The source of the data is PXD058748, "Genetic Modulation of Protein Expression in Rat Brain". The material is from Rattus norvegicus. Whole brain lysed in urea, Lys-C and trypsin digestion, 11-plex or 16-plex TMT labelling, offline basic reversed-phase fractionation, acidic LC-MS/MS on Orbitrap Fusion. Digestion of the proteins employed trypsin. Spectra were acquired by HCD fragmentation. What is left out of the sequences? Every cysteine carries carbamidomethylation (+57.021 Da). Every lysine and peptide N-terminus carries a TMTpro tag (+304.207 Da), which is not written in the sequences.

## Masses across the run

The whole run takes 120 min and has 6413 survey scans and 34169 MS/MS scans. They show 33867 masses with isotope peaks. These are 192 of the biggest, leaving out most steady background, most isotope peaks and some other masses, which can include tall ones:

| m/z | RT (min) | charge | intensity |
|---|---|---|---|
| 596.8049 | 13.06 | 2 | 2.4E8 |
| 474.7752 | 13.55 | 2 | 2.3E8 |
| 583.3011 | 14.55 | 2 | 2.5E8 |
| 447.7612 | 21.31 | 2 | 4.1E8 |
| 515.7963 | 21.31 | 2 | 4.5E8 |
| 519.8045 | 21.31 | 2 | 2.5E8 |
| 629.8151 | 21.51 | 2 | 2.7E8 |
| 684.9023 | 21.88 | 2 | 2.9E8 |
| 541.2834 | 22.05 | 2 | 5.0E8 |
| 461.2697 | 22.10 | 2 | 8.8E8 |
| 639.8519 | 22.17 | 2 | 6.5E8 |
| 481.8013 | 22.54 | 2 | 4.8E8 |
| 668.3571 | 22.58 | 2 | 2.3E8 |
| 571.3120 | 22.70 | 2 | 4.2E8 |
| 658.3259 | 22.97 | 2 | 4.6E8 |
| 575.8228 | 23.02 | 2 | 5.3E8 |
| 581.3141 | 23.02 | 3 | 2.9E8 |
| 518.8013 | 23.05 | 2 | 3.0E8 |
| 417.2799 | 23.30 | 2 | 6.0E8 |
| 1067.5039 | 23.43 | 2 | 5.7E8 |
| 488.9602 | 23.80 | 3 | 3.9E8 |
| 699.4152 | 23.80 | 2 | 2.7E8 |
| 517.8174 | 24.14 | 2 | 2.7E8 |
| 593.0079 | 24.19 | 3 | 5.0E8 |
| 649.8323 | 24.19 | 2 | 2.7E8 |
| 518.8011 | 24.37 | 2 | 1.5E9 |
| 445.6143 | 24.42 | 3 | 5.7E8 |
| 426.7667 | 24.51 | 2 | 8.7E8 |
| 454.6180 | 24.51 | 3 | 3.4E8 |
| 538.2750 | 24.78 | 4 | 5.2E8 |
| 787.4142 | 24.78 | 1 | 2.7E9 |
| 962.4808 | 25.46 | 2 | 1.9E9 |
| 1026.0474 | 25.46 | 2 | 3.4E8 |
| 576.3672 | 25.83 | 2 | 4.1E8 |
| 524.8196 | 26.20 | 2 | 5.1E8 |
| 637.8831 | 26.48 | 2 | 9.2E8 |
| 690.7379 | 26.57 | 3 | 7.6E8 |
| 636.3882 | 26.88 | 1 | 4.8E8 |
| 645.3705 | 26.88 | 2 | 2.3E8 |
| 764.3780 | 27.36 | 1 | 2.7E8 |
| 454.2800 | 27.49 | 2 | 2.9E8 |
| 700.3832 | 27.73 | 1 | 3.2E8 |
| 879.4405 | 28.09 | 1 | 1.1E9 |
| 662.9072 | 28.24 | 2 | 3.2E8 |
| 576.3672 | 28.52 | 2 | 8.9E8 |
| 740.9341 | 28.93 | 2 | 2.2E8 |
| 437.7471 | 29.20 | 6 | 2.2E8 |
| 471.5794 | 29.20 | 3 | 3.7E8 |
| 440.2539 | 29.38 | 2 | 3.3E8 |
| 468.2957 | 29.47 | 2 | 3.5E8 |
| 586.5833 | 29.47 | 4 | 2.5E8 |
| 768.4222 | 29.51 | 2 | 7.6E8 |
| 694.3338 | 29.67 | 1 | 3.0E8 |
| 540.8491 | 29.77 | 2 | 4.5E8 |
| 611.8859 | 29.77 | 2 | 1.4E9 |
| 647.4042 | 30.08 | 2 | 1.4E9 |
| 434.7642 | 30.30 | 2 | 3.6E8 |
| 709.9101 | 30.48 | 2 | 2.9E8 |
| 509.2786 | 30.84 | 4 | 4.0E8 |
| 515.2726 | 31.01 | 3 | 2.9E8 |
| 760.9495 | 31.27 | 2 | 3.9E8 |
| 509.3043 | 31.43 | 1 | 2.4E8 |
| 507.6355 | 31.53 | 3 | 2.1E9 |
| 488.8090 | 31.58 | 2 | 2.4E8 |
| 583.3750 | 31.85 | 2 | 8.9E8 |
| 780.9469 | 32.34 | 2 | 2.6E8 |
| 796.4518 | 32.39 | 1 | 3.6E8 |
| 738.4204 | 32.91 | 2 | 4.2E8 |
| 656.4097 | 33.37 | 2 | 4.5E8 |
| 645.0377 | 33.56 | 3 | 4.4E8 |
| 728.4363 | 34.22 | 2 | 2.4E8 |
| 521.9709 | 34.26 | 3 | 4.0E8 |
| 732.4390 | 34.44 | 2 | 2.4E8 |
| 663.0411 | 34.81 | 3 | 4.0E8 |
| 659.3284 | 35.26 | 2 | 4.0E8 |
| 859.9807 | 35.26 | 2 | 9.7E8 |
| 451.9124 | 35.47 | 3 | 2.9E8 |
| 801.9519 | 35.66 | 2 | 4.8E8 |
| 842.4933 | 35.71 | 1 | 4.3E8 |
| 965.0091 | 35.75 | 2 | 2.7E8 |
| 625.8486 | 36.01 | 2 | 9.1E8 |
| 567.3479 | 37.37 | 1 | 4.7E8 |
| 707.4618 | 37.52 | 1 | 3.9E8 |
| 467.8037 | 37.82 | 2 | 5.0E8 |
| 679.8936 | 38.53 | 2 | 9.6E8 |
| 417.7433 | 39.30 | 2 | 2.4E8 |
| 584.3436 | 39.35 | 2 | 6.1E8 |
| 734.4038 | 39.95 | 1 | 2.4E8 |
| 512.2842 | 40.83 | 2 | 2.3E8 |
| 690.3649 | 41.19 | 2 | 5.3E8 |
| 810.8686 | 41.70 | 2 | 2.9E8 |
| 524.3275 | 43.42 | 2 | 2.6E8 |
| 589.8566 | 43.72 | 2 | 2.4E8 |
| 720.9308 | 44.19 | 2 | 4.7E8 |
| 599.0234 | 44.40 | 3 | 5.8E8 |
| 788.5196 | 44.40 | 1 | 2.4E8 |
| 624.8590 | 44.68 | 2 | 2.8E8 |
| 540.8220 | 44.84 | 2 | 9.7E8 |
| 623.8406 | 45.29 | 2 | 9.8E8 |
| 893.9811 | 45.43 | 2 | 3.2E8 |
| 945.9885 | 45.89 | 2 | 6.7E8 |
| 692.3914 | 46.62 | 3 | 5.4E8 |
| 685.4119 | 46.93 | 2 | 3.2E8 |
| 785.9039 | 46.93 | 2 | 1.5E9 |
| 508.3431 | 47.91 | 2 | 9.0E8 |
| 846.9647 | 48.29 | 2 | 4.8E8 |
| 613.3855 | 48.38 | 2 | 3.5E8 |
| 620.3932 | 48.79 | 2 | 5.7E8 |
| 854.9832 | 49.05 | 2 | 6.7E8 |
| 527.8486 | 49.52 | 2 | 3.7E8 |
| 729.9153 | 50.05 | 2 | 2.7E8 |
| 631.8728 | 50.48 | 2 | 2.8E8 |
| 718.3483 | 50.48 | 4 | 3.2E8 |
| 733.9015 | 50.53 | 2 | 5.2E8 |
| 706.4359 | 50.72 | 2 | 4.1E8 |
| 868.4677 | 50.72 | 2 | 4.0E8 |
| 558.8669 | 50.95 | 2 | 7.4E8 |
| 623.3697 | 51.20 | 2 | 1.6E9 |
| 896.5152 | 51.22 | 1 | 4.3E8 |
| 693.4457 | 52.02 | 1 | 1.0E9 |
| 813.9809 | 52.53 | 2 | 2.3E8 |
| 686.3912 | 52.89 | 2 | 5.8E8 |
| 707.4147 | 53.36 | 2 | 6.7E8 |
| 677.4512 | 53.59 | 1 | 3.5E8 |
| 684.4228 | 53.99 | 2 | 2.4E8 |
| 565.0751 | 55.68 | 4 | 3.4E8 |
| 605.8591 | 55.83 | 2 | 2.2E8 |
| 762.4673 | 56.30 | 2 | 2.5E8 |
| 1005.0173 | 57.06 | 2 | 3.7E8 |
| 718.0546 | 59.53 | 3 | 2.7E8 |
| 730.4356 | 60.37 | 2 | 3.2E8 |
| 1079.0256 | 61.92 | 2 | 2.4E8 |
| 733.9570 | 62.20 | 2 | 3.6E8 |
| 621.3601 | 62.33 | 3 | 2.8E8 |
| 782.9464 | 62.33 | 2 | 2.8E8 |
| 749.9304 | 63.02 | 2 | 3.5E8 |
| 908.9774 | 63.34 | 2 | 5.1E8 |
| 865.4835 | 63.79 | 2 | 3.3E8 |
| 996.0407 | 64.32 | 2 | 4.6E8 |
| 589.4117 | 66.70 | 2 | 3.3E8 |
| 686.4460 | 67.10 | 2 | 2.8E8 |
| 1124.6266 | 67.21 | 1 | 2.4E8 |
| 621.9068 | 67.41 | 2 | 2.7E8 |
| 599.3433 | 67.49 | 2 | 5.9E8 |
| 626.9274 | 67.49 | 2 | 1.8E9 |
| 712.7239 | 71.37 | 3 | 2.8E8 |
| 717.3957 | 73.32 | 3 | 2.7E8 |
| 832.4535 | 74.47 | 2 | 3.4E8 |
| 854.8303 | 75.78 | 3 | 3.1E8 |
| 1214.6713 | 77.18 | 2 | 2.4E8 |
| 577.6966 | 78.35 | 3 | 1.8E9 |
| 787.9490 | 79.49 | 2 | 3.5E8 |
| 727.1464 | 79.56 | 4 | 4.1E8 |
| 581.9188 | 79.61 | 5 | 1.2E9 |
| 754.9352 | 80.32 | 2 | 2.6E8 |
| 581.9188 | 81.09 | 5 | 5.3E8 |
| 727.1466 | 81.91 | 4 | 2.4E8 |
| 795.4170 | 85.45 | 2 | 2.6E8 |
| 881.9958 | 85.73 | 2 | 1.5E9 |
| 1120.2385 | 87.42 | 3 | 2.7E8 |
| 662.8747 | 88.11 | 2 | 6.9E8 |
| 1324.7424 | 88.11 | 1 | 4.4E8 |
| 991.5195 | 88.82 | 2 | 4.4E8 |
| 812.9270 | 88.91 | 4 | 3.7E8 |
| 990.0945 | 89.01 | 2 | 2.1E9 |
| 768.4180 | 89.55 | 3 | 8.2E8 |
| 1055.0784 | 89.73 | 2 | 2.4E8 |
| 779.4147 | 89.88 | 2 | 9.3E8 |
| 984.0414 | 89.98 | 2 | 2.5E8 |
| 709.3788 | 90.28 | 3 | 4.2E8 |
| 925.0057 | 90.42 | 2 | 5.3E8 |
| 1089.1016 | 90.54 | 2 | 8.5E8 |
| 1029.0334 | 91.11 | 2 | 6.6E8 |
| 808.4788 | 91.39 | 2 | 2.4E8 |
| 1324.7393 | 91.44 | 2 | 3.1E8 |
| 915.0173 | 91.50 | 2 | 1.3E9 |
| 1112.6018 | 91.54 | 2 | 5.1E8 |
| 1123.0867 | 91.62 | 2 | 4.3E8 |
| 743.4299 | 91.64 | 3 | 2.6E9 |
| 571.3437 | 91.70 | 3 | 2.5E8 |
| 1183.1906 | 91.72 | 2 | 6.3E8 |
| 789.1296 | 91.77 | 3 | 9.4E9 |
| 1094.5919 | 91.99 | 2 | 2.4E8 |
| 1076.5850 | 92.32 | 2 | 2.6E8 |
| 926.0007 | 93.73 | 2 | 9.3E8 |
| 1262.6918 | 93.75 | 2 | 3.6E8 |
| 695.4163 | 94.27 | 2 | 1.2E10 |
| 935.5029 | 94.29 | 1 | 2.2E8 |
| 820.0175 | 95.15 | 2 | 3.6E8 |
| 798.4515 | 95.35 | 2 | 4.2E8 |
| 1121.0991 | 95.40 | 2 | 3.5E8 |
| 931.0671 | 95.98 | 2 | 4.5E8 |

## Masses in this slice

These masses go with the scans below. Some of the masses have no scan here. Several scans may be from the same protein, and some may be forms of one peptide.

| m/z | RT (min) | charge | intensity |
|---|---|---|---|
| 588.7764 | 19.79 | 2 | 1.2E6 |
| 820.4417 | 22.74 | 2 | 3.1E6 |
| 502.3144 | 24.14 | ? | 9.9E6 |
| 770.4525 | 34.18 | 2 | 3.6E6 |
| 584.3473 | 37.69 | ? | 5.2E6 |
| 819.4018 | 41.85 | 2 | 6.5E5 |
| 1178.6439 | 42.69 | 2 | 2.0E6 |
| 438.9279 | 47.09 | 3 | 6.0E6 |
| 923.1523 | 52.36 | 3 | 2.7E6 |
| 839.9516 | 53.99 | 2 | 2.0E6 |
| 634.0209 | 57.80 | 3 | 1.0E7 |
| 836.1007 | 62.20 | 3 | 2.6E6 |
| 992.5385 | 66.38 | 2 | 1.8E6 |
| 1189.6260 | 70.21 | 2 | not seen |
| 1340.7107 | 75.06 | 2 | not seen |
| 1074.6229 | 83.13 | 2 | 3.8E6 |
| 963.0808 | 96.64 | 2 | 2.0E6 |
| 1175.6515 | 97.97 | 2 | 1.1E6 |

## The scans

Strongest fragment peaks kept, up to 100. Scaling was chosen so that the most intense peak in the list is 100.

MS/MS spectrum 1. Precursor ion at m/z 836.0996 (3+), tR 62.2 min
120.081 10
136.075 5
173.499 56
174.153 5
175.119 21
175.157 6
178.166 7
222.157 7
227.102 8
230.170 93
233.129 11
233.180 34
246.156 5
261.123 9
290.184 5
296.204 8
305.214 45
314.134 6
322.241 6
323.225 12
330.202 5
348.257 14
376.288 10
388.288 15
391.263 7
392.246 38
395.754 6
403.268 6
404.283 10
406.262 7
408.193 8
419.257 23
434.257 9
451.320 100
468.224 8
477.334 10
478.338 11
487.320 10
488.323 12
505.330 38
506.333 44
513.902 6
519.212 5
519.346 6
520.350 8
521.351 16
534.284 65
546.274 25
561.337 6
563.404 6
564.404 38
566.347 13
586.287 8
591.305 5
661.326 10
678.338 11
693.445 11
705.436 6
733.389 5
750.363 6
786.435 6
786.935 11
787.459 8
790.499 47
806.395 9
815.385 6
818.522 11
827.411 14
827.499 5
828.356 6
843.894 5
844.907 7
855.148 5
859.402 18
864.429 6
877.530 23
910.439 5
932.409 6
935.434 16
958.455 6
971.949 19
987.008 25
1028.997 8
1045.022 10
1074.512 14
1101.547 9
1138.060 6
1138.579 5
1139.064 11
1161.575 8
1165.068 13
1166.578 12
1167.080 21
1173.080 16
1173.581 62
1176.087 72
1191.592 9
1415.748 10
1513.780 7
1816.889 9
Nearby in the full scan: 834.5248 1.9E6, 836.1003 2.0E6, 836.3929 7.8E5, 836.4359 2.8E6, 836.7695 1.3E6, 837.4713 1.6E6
Proposed peptides: {"NDGSQERPYFMSPELK": "99%"}
Protein: Choline transporter-like protein (Slc44a2, A0A8I6G961)
Peaks accounted for:
120.08 → F immonium
136.08 → Y immonium
305.21 → intact tag
314.13 → internal-SPE
391.26 → a1
395.75 → y4 2+
408.19 → internal-PYF
419.26 → b1
451.32 → y1
534.28 → b2
546.27 → b7 2+
564.40 → y2
586.29 → b8-NH3 2+
591.31 → b3
678.34 → b4
693.45 → y3
786.44 → y10 2+
790.50 → y4
806.40 → b5
815.39 → b11 2+
877.53 → y5
935.43 → b6
971.95 → b14 2+
987.01 → y14 2+
1074.51 → b7-NH3
1415.75 → y9

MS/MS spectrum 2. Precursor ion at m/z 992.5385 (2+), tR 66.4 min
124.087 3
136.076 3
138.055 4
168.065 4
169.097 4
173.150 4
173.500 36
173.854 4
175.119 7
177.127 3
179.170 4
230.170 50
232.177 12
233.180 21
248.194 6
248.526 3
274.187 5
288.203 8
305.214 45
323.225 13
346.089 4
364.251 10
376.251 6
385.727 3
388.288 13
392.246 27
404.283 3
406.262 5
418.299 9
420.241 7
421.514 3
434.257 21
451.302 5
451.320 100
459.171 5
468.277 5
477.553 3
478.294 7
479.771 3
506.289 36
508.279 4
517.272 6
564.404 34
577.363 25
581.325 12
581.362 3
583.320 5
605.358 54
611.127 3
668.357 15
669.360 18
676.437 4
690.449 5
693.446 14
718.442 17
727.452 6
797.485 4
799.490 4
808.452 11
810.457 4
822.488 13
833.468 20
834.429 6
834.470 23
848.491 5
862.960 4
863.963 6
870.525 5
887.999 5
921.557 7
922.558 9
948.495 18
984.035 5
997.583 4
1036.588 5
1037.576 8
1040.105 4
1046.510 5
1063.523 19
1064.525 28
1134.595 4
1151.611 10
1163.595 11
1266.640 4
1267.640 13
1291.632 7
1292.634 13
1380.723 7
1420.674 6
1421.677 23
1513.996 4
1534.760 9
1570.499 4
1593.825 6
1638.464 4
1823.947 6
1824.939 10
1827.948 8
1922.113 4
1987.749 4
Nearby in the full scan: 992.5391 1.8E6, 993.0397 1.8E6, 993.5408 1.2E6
Proposed peptides: {"SNVIDDDVEEIK": "99%"}
Protein: Signal transducing adapter molecule 2 (Stam2, Q5XHY7)
Peaks accounted for:
305.21 → intact tag
346.09 → internal-DDD
364.25 → a1
392.25 → b1
451.32 → y1
459.17 → internal-IDDD
478.29 → a2
506.29 → b2
564.40 → y2
577.36 → a3
605.36 → b3
690.45 → a4
693.45 → y3
718.44 → b4
822.49 → y4
833.47 → b5
921.56 → y5
948.50 → b6
984.04 → precursor-NH3 2+
1036.59 → y6
1063.52 → b7
1151.61 → y7
1266.64 → y8
1291.63 → b9
1420.67 → b10

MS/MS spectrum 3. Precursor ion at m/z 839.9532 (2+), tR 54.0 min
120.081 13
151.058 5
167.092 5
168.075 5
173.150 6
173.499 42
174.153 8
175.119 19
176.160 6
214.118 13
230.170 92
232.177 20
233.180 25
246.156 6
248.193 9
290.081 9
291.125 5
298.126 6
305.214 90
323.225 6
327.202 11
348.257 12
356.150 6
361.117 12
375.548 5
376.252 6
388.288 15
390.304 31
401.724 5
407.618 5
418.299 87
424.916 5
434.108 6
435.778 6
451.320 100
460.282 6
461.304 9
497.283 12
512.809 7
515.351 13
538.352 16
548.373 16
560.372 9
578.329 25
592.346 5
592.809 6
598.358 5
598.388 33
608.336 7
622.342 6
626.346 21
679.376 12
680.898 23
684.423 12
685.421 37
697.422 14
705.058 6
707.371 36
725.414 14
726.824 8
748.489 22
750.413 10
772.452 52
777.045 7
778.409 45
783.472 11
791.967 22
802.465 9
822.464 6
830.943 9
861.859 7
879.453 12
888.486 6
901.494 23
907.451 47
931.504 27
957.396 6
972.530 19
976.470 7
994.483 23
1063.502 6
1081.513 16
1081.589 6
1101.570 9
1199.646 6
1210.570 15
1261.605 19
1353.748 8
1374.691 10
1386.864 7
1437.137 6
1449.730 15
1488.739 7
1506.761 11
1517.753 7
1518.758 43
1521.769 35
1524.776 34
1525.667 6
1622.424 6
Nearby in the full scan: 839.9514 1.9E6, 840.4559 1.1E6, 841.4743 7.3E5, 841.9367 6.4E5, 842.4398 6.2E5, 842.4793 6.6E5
Proposed peptides: {"LCEAESSFK": "99%"}
Protein: Guanine nucleotide exchange factor C9orf72 homolog (C9orf72, Q66HC3)
Peaks accounted for:
120.08 → F immonium
305.21 → intact tag
361.12 → internal-CEA
390.30 → a1
418.30 → b1
451.32 → y1
578.33 → b2
598.39 → y2
679.38 → a3
685.42 → y3
707.37 → b3
750.41 → a4
772.45 → y4
778.41 → b4
830.94 → precursor-H2O 2+
879.45 → a5
901.49 → y5
907.45 → b5
972.53 → y6
976.47 → b6-H2O
994.48 → b6
1063.50 → b7-H2O
1081.51 → b7
1101.57 → y7
1210.57 → b8-H2O
1261.61 → y8

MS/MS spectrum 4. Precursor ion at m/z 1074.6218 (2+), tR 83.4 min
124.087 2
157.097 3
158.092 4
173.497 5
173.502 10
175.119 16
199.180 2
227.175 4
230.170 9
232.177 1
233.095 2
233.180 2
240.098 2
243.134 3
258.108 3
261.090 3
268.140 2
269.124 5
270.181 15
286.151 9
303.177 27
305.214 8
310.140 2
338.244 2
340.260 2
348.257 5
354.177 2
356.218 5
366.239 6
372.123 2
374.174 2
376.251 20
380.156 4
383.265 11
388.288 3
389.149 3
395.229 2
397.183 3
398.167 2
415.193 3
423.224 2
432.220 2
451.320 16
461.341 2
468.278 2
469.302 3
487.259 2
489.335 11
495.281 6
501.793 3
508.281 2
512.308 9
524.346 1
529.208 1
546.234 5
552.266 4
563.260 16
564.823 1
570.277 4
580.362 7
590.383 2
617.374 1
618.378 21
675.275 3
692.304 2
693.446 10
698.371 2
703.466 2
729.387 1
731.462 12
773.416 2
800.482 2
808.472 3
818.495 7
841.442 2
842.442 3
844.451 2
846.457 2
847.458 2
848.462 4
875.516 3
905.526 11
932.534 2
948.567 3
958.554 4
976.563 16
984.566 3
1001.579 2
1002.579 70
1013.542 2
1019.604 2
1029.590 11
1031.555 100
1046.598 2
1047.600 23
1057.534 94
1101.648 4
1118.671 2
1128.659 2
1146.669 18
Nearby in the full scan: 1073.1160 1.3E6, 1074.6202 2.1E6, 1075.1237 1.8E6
Proposed peptides: {"ALELSGTAVPPDLEK": "99%"}
Protein: Probable ATP-dependent RNA helicase DDX46 (Ddx46, Q62780)
Peaks accounted for:
305.21 → intact tag
310.14 → internal-PPD
348.26 → a1
356.22 → internal-LEL
376.25 → b1
423.22 → internal-PPDL
451.32 → y1
461.34 → a2
489.34 → b2
552.27 → internal-PPDLE
580.36 → y2
590.38 → a3
618.38 → b3
693.45 → y3
703.47 → a4
731.46 → b4
800.48 → b5-H2O
808.47 → y4
818.50 → b5
875.52 → b6
905.53 → y5
948.57 → a7
958.55 → b7-H2O
976.56 → b7
984.57 → y6-H2O
1002.58 → y6
1019.60 → a8
1029.59 → b8-H2O
1047.60 → b8
1101.65 → y7
1118.67 → a9
1128.66 → b9-H2O
1146.67 → b9

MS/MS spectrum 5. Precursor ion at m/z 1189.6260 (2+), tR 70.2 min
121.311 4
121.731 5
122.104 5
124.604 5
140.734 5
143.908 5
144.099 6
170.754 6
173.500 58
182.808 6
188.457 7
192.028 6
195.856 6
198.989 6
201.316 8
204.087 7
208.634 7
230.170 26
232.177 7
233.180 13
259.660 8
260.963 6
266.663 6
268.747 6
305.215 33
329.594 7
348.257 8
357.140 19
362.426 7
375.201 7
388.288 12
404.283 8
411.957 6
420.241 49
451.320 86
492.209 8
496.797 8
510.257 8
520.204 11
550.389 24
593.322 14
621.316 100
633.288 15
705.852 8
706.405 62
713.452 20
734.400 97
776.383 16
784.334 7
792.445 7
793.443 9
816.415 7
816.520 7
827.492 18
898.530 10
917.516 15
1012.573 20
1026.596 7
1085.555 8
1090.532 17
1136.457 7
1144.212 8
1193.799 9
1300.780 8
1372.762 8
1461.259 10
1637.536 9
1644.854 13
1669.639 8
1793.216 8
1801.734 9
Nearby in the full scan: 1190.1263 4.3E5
Proposed peptides: {"DSNIPGSDYINANYVK": "99%"}
Protein: Tyrosine-protein phosphatase non-receptor type 6 (Ptpn6, P81718)
Peaks accounted for:
305.22 → intact tag
357.14 → internal-PGSD
420.24 → b1
451.32 → y1
520.20 → internal-PGSDY
550.39 → y2
593.32 → a3
621.32 → b3
633.29 → internal-PGSDYI
706.41 → a4
713.45 → y3
734.40 → b4
827.49 → y4
898.53 → y5
1012.57 → y6
1090.53 → b8
1644.85 → y12

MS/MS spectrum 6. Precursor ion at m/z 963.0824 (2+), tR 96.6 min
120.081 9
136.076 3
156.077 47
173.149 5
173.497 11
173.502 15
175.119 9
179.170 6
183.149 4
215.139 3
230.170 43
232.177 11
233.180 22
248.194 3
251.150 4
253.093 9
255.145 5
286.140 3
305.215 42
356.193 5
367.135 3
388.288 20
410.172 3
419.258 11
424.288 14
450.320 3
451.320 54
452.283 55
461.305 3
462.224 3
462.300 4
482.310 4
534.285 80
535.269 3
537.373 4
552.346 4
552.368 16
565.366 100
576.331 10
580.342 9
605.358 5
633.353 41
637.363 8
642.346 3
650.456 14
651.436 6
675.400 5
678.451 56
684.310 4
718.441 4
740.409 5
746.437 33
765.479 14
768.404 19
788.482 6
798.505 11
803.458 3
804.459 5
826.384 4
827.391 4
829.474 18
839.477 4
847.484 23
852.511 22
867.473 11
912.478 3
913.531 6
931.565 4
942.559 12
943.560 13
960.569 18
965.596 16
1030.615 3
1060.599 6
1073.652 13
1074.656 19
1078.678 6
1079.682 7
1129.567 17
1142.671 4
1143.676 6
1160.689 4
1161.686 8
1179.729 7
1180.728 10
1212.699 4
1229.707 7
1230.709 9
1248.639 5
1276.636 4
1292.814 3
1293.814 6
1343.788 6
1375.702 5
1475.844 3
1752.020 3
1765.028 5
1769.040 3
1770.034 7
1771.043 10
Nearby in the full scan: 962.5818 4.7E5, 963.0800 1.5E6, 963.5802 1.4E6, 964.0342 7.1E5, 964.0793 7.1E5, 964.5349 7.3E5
Proposed peptides: {"NDVLTLLSSINK": "99%"}
Protein: Spectrin alpha chain, erythrocytic 1 (Spta1, D4A678)
Peaks accounted for:
215.14 → internal-LT
305.22 → intact tag
419.26 → b1
451.32 → y1
534.29 → b2
565.37 → y2
605.36 → a3
633.35 → b3
678.45 → y3
718.44 → a4
746.44 → b4
765.48 → y4
829.47 → b5-H2O
847.48 → b5
852.51 → y5
942.56 → b6-H2O
943.56 → b6-H2O isotope
960.57 → b6
965.60 → y6
1073.65 → b7
1078.68 → y7
1079.68 → y7 isotope
1142.67 → b8-H2O
1143.68 → b8-H2O isotope
1160.69 → b8
1179.73 → y8
1180.73 → y8 isotope
1229.71 → b9-H2O
1230.71 → b9-H2O isotope
1292.81 → y9

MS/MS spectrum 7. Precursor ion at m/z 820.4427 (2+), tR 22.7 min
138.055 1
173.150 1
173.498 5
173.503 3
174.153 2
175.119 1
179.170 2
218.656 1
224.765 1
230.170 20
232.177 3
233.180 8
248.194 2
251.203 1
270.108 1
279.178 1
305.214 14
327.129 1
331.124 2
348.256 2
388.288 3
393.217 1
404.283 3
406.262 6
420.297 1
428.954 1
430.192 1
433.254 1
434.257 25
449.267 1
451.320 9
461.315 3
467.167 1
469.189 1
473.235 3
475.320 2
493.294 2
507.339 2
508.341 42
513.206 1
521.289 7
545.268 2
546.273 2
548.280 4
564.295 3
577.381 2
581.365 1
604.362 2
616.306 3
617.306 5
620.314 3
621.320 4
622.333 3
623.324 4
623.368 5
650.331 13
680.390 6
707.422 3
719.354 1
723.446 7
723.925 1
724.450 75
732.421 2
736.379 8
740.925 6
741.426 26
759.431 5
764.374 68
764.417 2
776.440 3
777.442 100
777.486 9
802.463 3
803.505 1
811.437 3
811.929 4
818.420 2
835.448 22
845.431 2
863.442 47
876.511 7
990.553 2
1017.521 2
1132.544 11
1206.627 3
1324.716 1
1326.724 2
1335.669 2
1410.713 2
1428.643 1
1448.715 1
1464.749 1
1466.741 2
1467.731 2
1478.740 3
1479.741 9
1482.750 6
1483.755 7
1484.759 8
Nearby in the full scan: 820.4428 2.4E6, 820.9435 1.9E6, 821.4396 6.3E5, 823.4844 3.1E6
Proposed peptides: {"ESENVPGDGK": "99%"}
Protein: RB binding protein 6, ubiquitin ligase (Rbbp6, A0ABK0LEQ4)
Peaks accounted for:
270.11 → internal-PGD
305.21 → intact tag
327.13 → internal-PGDG
331.12 → internal-SEN
406.26 → a1
430.19 → internal-SENV
434.26 → b1
451.32 → y1
493.29 → a2
508.34 → y2
521.29 → b2
622.33 → a3
623.37 → y3
650.33 → b3
680.39 → y4
736.38 → a4
759.43 → y5-H2O
764.37 → b4
777.44 → y5
811.44 → precursor-H2O 2+
811.93 → precursor-NH3 2+
835.45 → a5
845.43 → b5-H2O
863.44 → b5
876.51 → y6
990.55 → y7
1017.52 → b7
1132.54 → b8
1206.63 → y9

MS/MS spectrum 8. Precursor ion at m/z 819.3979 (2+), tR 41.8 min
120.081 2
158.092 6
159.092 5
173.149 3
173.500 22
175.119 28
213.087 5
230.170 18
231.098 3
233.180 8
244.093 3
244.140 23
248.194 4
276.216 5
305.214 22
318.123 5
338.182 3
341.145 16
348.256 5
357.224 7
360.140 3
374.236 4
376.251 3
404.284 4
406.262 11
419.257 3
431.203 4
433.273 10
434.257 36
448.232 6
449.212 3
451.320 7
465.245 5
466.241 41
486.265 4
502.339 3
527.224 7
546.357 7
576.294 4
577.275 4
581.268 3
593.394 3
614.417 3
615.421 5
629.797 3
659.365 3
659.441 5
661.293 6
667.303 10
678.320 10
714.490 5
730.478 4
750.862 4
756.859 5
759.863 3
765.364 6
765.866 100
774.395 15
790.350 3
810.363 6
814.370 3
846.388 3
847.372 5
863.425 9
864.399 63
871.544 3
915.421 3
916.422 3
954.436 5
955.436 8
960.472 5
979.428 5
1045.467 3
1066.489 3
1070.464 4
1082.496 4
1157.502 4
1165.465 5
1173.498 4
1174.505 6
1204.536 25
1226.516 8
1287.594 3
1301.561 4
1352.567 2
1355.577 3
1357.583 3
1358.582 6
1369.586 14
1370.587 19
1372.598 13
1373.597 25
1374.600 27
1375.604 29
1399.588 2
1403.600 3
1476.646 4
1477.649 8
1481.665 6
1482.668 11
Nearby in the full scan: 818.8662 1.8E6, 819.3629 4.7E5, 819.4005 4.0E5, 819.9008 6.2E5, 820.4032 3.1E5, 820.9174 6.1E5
Proposed peptides: {"EPQDWPDQYR": "99%"}
Protein: Melanoma-associated antigen E1 (Magee1, A1A5P9)
Peaks accounted for:
158.09 → y1-NH3
159.09 → W immonium
175.12 → y1
305.21 → intact tag
338.18 → y2
341.15 → internal-PQD
406.26 → a1
434.26 → b1
448.23 → y3-H2O
449.21 → y3-NH3
466.24 → y3
527.22 → internal-PQDW
581.27 → y4
659.37 → b3
661.29 → y5-NH3
678.32 → y5
774.40 → b4
846.39 → y6-H2O
847.37 → y6-NH3
864.40 → y6
960.47 → b5
979.43 → y7
1204.54 → y9

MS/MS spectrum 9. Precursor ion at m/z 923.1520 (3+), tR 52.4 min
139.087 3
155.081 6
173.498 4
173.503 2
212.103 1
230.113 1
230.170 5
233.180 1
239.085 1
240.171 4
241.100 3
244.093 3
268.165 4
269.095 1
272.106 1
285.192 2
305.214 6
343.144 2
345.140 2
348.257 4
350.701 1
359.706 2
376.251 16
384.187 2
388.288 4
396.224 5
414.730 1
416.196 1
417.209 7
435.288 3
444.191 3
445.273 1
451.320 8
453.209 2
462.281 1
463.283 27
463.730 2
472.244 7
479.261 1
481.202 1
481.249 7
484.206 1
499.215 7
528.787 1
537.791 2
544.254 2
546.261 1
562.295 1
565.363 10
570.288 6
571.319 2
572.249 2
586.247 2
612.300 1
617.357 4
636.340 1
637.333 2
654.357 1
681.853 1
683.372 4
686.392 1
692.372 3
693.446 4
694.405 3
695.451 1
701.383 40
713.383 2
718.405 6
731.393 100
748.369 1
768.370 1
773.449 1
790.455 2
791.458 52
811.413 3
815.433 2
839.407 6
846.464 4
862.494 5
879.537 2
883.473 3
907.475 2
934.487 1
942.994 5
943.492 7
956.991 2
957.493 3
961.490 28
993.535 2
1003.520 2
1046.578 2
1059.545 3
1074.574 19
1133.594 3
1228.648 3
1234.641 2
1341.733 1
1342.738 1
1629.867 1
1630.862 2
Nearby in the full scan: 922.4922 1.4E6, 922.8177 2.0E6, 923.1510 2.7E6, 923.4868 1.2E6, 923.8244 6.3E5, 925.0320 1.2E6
Proposed peptides: {"ASPGTQDLPGIQTGM(ox)MAPENK": "85%", "none of these": "15%"}
Protein: Centrosomal protein 170 (Cep170, A0A0G2K315)
Peaks accounted for:
268.17 → internal-LPG
305.21 → intact tag
345.14 → internal-TQD
348.26 → a1
376.25 → b1
384.19 → internal-PGTQ
396.22 → internal-PGIQ
435.29 → a2
445.27 → b2-H2O
451.32 → y1
463.28 → b2
499.22 → internal-PGTQD
565.36 → y2
612.30 → internal-PGTQDL
617.36 → b4
694.41 → y3
718.41 → b5
773.45 → y4-H2O
791.46 → y4
846.46 → b6
862.49 → y5
961.49 → b7
993.54 → y6
1046.58 → a8
1074.57 → b8
1133.59 → y8-CH4SO
1228.65 → b10
1234.64 → y9-CH4SO
1341.73 → b11
1342.74 → b11 isotope
1629.87 → y13-CH4SO
1630.86 → y13-CH4SO isotope

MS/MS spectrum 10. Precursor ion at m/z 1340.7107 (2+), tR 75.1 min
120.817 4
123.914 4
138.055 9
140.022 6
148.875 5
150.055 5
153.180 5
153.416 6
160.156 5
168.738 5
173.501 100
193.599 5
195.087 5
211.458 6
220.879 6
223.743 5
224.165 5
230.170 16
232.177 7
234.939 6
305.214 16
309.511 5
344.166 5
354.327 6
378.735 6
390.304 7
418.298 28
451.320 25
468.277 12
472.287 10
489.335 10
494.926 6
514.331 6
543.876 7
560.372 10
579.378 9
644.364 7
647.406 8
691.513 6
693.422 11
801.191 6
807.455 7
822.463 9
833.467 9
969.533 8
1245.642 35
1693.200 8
Proposed peptides: {"LAASGEGGLQELSGHFENQK": "99%"}
Protein: Drebrin (Dbn1, Q07266)
Peaks accounted for:
305.21 → intact tag
390.30 → a1
418.30 → b1
451.32 → y1
489.34 → b2
560.37 → b3
579.38 → y2
647.41 → b4
693.42 → y3
822.46 → y4
833.47 → b6
969.53 → y5

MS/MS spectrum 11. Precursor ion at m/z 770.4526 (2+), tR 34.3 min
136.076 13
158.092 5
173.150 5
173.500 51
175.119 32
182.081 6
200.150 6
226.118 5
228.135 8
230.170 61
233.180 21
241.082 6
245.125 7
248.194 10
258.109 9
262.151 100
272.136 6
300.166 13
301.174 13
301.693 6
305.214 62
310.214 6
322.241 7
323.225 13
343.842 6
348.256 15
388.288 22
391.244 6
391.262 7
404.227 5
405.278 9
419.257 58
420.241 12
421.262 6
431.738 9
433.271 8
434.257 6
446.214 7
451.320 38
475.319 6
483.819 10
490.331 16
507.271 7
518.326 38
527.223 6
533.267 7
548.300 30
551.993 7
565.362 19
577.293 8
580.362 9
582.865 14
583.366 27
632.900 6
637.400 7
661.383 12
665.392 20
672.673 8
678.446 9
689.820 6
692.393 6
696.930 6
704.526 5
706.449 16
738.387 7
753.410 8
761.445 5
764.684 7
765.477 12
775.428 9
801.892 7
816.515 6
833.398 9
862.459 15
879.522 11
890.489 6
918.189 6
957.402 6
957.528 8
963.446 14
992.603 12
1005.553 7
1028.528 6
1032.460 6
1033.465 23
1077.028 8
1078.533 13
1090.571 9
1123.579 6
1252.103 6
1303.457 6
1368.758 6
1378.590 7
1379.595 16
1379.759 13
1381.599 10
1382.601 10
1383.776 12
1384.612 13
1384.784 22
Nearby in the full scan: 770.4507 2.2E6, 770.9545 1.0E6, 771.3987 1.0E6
Proposed peptides: {"QDINSLNK": "90%"}
Protein: Syntaxin-5 (Stx5, Q08851)
Peaks accounted for:
305.21 → intact tag
405.28 → a1
433.27 → b1
451.32 → y1
548.30 → b2
565.36 → y2
661.38 → b3
678.45 → y3
761.45 → precursor-H2O 2+
765.48 → y4
775.43 → b4
862.46 → b5
879.52 → y5
957.53 → b6-H2O
992.60 → y6

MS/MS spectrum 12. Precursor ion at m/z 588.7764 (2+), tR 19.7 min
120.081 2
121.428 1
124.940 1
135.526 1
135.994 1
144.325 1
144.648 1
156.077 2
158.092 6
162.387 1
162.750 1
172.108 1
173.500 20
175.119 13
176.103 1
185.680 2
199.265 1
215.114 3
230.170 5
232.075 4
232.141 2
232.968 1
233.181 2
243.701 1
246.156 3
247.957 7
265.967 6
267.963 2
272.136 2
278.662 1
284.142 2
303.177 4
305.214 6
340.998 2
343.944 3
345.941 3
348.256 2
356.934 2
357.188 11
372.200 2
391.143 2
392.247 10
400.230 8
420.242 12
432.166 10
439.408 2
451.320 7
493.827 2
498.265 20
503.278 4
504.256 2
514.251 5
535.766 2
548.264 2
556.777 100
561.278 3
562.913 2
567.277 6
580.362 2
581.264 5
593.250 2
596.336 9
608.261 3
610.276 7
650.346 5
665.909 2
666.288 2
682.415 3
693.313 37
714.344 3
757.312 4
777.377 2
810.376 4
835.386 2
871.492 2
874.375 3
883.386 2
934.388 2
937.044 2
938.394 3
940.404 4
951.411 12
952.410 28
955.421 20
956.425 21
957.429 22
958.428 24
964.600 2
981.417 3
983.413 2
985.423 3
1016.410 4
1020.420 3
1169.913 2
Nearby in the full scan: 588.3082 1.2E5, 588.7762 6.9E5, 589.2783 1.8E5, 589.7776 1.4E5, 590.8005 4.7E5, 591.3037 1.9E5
Proposed peptides: {"DM(ox)FCAGR": "90%"}
Protein: T-complex protein 1 subunit eta (Cct7, A0A8I6AR12)
Peaks accounted for:
120.08 → F immonium
158.09 → y1-NH3
175.12 → y1
215.11 → y2-NH3
232.14 → y2
303.18 → y3
305.21 → intact tag
392.25 → a1
420.24 → b1
503.28 → b2-CH4SO
556.78 → precursor-CH4SO 2+
567.28 → b2
593.25 → y5-NH3
610.28 → y5
650.35 → b3-CH4SO
693.31 → y6-CH4SO
714.34 → b3
757.31 → y6
810.38 → b4-CH4SO
874.38 → b4

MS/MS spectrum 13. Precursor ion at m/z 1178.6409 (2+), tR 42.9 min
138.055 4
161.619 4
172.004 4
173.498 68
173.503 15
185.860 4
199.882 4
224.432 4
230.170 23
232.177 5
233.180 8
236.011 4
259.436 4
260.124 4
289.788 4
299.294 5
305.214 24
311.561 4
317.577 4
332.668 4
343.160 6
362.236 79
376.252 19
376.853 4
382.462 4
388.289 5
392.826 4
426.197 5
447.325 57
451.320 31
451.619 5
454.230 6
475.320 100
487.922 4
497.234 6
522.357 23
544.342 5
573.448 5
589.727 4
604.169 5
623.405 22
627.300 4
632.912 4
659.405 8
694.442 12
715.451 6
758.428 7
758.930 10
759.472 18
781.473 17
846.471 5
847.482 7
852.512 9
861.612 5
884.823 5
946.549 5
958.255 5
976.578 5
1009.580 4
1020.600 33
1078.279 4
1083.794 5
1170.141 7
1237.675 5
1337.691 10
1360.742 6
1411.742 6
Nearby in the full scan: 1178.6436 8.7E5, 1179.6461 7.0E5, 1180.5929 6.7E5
Proposed peptides: {"GIPSTSVSSSEPAASATAK": "99%"}
Protein: Phosphatase and actin regulator 4 (Phactr4, A0A8I6AQY6)
Peaks accounted for:
260.12 → internal-SAT
305.21 → intact tag
362.24 → b1
447.33 → a2
451.32 → y1
475.32 → b2
522.36 → y2
623.41 → y3
659.41 → b4
694.44 → y4
781.47 → y5
847.48 → b6
852.51 → y6
946.55 → b7
1020.60 → y8
1170.14 → precursor-NH3 2+

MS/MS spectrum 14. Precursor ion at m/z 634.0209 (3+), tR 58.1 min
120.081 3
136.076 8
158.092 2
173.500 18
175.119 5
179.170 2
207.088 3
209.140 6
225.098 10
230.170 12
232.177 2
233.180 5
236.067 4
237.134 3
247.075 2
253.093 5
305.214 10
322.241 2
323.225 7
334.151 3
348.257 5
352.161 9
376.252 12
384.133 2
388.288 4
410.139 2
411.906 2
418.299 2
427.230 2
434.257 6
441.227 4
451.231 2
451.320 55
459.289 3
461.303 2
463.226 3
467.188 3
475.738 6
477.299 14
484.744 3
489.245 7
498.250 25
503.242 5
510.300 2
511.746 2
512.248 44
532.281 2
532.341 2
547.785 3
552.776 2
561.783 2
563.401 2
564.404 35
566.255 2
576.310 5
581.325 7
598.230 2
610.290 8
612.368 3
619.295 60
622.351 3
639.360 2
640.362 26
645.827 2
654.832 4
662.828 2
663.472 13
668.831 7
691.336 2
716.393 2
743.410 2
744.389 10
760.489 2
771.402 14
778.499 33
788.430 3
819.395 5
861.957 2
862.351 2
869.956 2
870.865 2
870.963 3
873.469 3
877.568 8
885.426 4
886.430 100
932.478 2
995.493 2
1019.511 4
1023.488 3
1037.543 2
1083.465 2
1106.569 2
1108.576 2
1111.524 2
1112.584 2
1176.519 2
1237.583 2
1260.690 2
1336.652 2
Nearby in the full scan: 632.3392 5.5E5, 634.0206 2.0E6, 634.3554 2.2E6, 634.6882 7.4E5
Proposed peptides: {"ATYMDHVDVIK": "99%"}
Protein: Outer kinetochore KNL1 complex subunit ZWINT (Zwint, Q8VIL3)
Peaks accounted for:
136.08 → Y immonium
209.14 → internal-HV-CO
225.10 → internal-DH-CO
237.13 → internal-HV
247.08 → internal-MD
253.09 → internal-DH
305.21 → intact tag
348.26 → a1
352.16 → internal-DHV
376.25 → b1
384.13 → internal-MDH
410.14 → internal-YMD
451.23 → internal-HVDV
451.32 → y1
459.29 → b2-H2O
467.19 → internal-DHVD
477.30 → b2
503.24 → b6-H2O 2+
512.25 → b6 2+
552.78 → b7-H2O 2+
561.78 → b7 2+
564.40 → y2
610.29 → b8-H2O 2+
612.37 → a3
619.30 → b8 2+
622.35 → b3-H2O
640.36 → b3
663.47 → y3
668.83 → b9 2+
743.41 → a4
760.49 → y4-H2O
771.40 → b4
778.50 → y4
877.57 → y5
886.43 → b5
995.49 → a6
1023.49 → b6
1237.58 → b8
1260.69 → y8
1336.65 → b9

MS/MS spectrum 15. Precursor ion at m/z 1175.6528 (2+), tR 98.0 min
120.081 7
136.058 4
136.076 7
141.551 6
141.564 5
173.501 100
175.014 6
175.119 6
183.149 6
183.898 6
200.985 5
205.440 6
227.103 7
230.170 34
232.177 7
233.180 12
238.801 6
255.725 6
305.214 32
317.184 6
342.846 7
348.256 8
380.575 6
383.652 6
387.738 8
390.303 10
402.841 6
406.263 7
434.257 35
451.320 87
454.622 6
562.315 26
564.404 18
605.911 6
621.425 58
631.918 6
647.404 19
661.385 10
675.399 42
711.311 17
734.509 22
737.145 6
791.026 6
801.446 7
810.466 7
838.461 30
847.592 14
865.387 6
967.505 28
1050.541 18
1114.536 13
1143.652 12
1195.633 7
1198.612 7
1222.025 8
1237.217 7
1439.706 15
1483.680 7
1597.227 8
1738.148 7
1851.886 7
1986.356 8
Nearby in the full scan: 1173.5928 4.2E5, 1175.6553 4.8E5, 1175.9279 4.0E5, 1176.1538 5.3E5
Proposed peptides: {"EQLYEM(ox)FQNILGIK": "99%"}
Protein: Calcium-dependent secretion activator 1 (Cadps, Q62717)
Peaks accounted for:
120.08 → F immonium
136.08 → Y immonium
305.21 → intact tag
406.26 → a1
434.26 → b1
451.32 → y1
562.32 → b2
564.40 → y2
621.43 → y3
647.40 → a3
675.40 → b3
734.51 → y4
810.47 → a4
838.46 → b4
847.59 → y5
967.51 → b5
1050.54 → b6-CH4SO
1114.54 → b6
1143.65 → precursor-CH4SO 2+
1439.71 → b9-CH4SO

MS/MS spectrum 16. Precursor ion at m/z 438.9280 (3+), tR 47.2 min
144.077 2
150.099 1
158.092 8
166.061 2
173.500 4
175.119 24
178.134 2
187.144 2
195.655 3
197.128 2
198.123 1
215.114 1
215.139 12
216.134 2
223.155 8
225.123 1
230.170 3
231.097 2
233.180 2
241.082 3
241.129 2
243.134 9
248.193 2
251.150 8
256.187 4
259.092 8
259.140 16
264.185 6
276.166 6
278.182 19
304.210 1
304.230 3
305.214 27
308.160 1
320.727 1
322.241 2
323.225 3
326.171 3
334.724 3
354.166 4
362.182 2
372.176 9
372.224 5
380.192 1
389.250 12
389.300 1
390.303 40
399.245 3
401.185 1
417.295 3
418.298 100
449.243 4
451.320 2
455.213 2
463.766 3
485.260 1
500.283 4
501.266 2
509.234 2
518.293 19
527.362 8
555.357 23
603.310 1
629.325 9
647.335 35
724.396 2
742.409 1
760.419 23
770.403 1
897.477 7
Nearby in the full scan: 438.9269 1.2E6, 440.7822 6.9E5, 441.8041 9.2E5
Proposed peptides: {"IHLEELTR": "99%"}
Protein: Xaa-Pro dipeptidase (Pepd, Q5I0D7)
Peaks accounted for:
158.09 → y1-NH3
175.12 → y1
187.14 → internal-LT-CO
197.13 → internal-LT-H2O
215.14 → internal-LT
223.16 → internal-HL-CO
225.12 → internal-LE-H2O
231.10 → internal-EE-CO
241.08 → internal-EE-H2O
243.13 → internal-LE
251.15 → internal-HL
259.09 → internal-EE
259.14 → y2-NH3
276.17 → y2
278.18 → b2 2+
305.21 → intact tag
334.72 → b3 2+
354.17 → internal-LEE-H2O
362.18 → internal-HLE-H2O
372.18 → internal-LEE
372.22 → y3-NH3
380.19 → internal-HLE
389.25 → y3
390.30 → a1
399.25 → b4 2+
418.30 → b1
449.24 → y7 2+
463.77 → b5 2+
485.26 → internal-LEEL
500.28 → y4-H2O
501.27 → y4-NH3
509.23 → internal-HLEE
518.29 → y4
527.36 → a2
555.36 → b2
629.33 → y5-H2O
647.34 → y5
742.41 → y6-H2O
760.42 → y6
897.48 → y7

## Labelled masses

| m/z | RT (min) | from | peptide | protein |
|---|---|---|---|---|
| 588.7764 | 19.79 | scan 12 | DM(ox)FCAGR | Cct7 |
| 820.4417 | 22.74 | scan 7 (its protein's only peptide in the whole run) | ESENVPGDGK | Rbbp6 (rests on one peptide) |
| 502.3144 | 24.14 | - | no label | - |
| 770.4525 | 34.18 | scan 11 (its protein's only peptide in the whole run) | QDINSLNK | Stx5 (rests on one peptide) |
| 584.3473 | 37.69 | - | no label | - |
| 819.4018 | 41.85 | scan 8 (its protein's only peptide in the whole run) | EPQDWPDQYR | Magee1 (rests on one peptide) |
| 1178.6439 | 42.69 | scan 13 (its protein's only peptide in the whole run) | GIPSTSVSSSEPAASATAK | Phactr4 (rests on one peptide) |
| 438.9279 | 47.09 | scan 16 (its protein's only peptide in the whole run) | IHLEELTR | Pepd (rests on one peptide) |
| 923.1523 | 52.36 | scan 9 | ASPGTQDLPGIQTGM(ox)MAPENK | Cep170 |
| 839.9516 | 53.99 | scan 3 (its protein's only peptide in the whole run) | LCEAESSFK | C9orf72 (rests on one peptide) |
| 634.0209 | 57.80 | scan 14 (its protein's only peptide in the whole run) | ATYMDHVDVIK | Zwint (rests on one peptide) |
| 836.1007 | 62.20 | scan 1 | NDGSQERPYFMSPELK | Slc44a2 |
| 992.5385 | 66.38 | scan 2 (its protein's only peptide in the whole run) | SNVIDDDVEEIK | Stam2 (rests on one peptide) |
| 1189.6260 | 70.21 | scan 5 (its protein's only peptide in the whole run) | DSNIPGSDYINANYVK | Ptpn6 (rests on one peptide) |
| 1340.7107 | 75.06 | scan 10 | LAASGEGGLQELSGHFENQK | Dbn1 |
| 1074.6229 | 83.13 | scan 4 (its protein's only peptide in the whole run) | ALELSGTAVPPDLEK | Ddx46 (rests on one peptide) |
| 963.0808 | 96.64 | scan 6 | NDVLTLLSSINK | Spta1 |
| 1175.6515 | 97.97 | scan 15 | EQLYEM(ox)FQNILGIK | Cadps |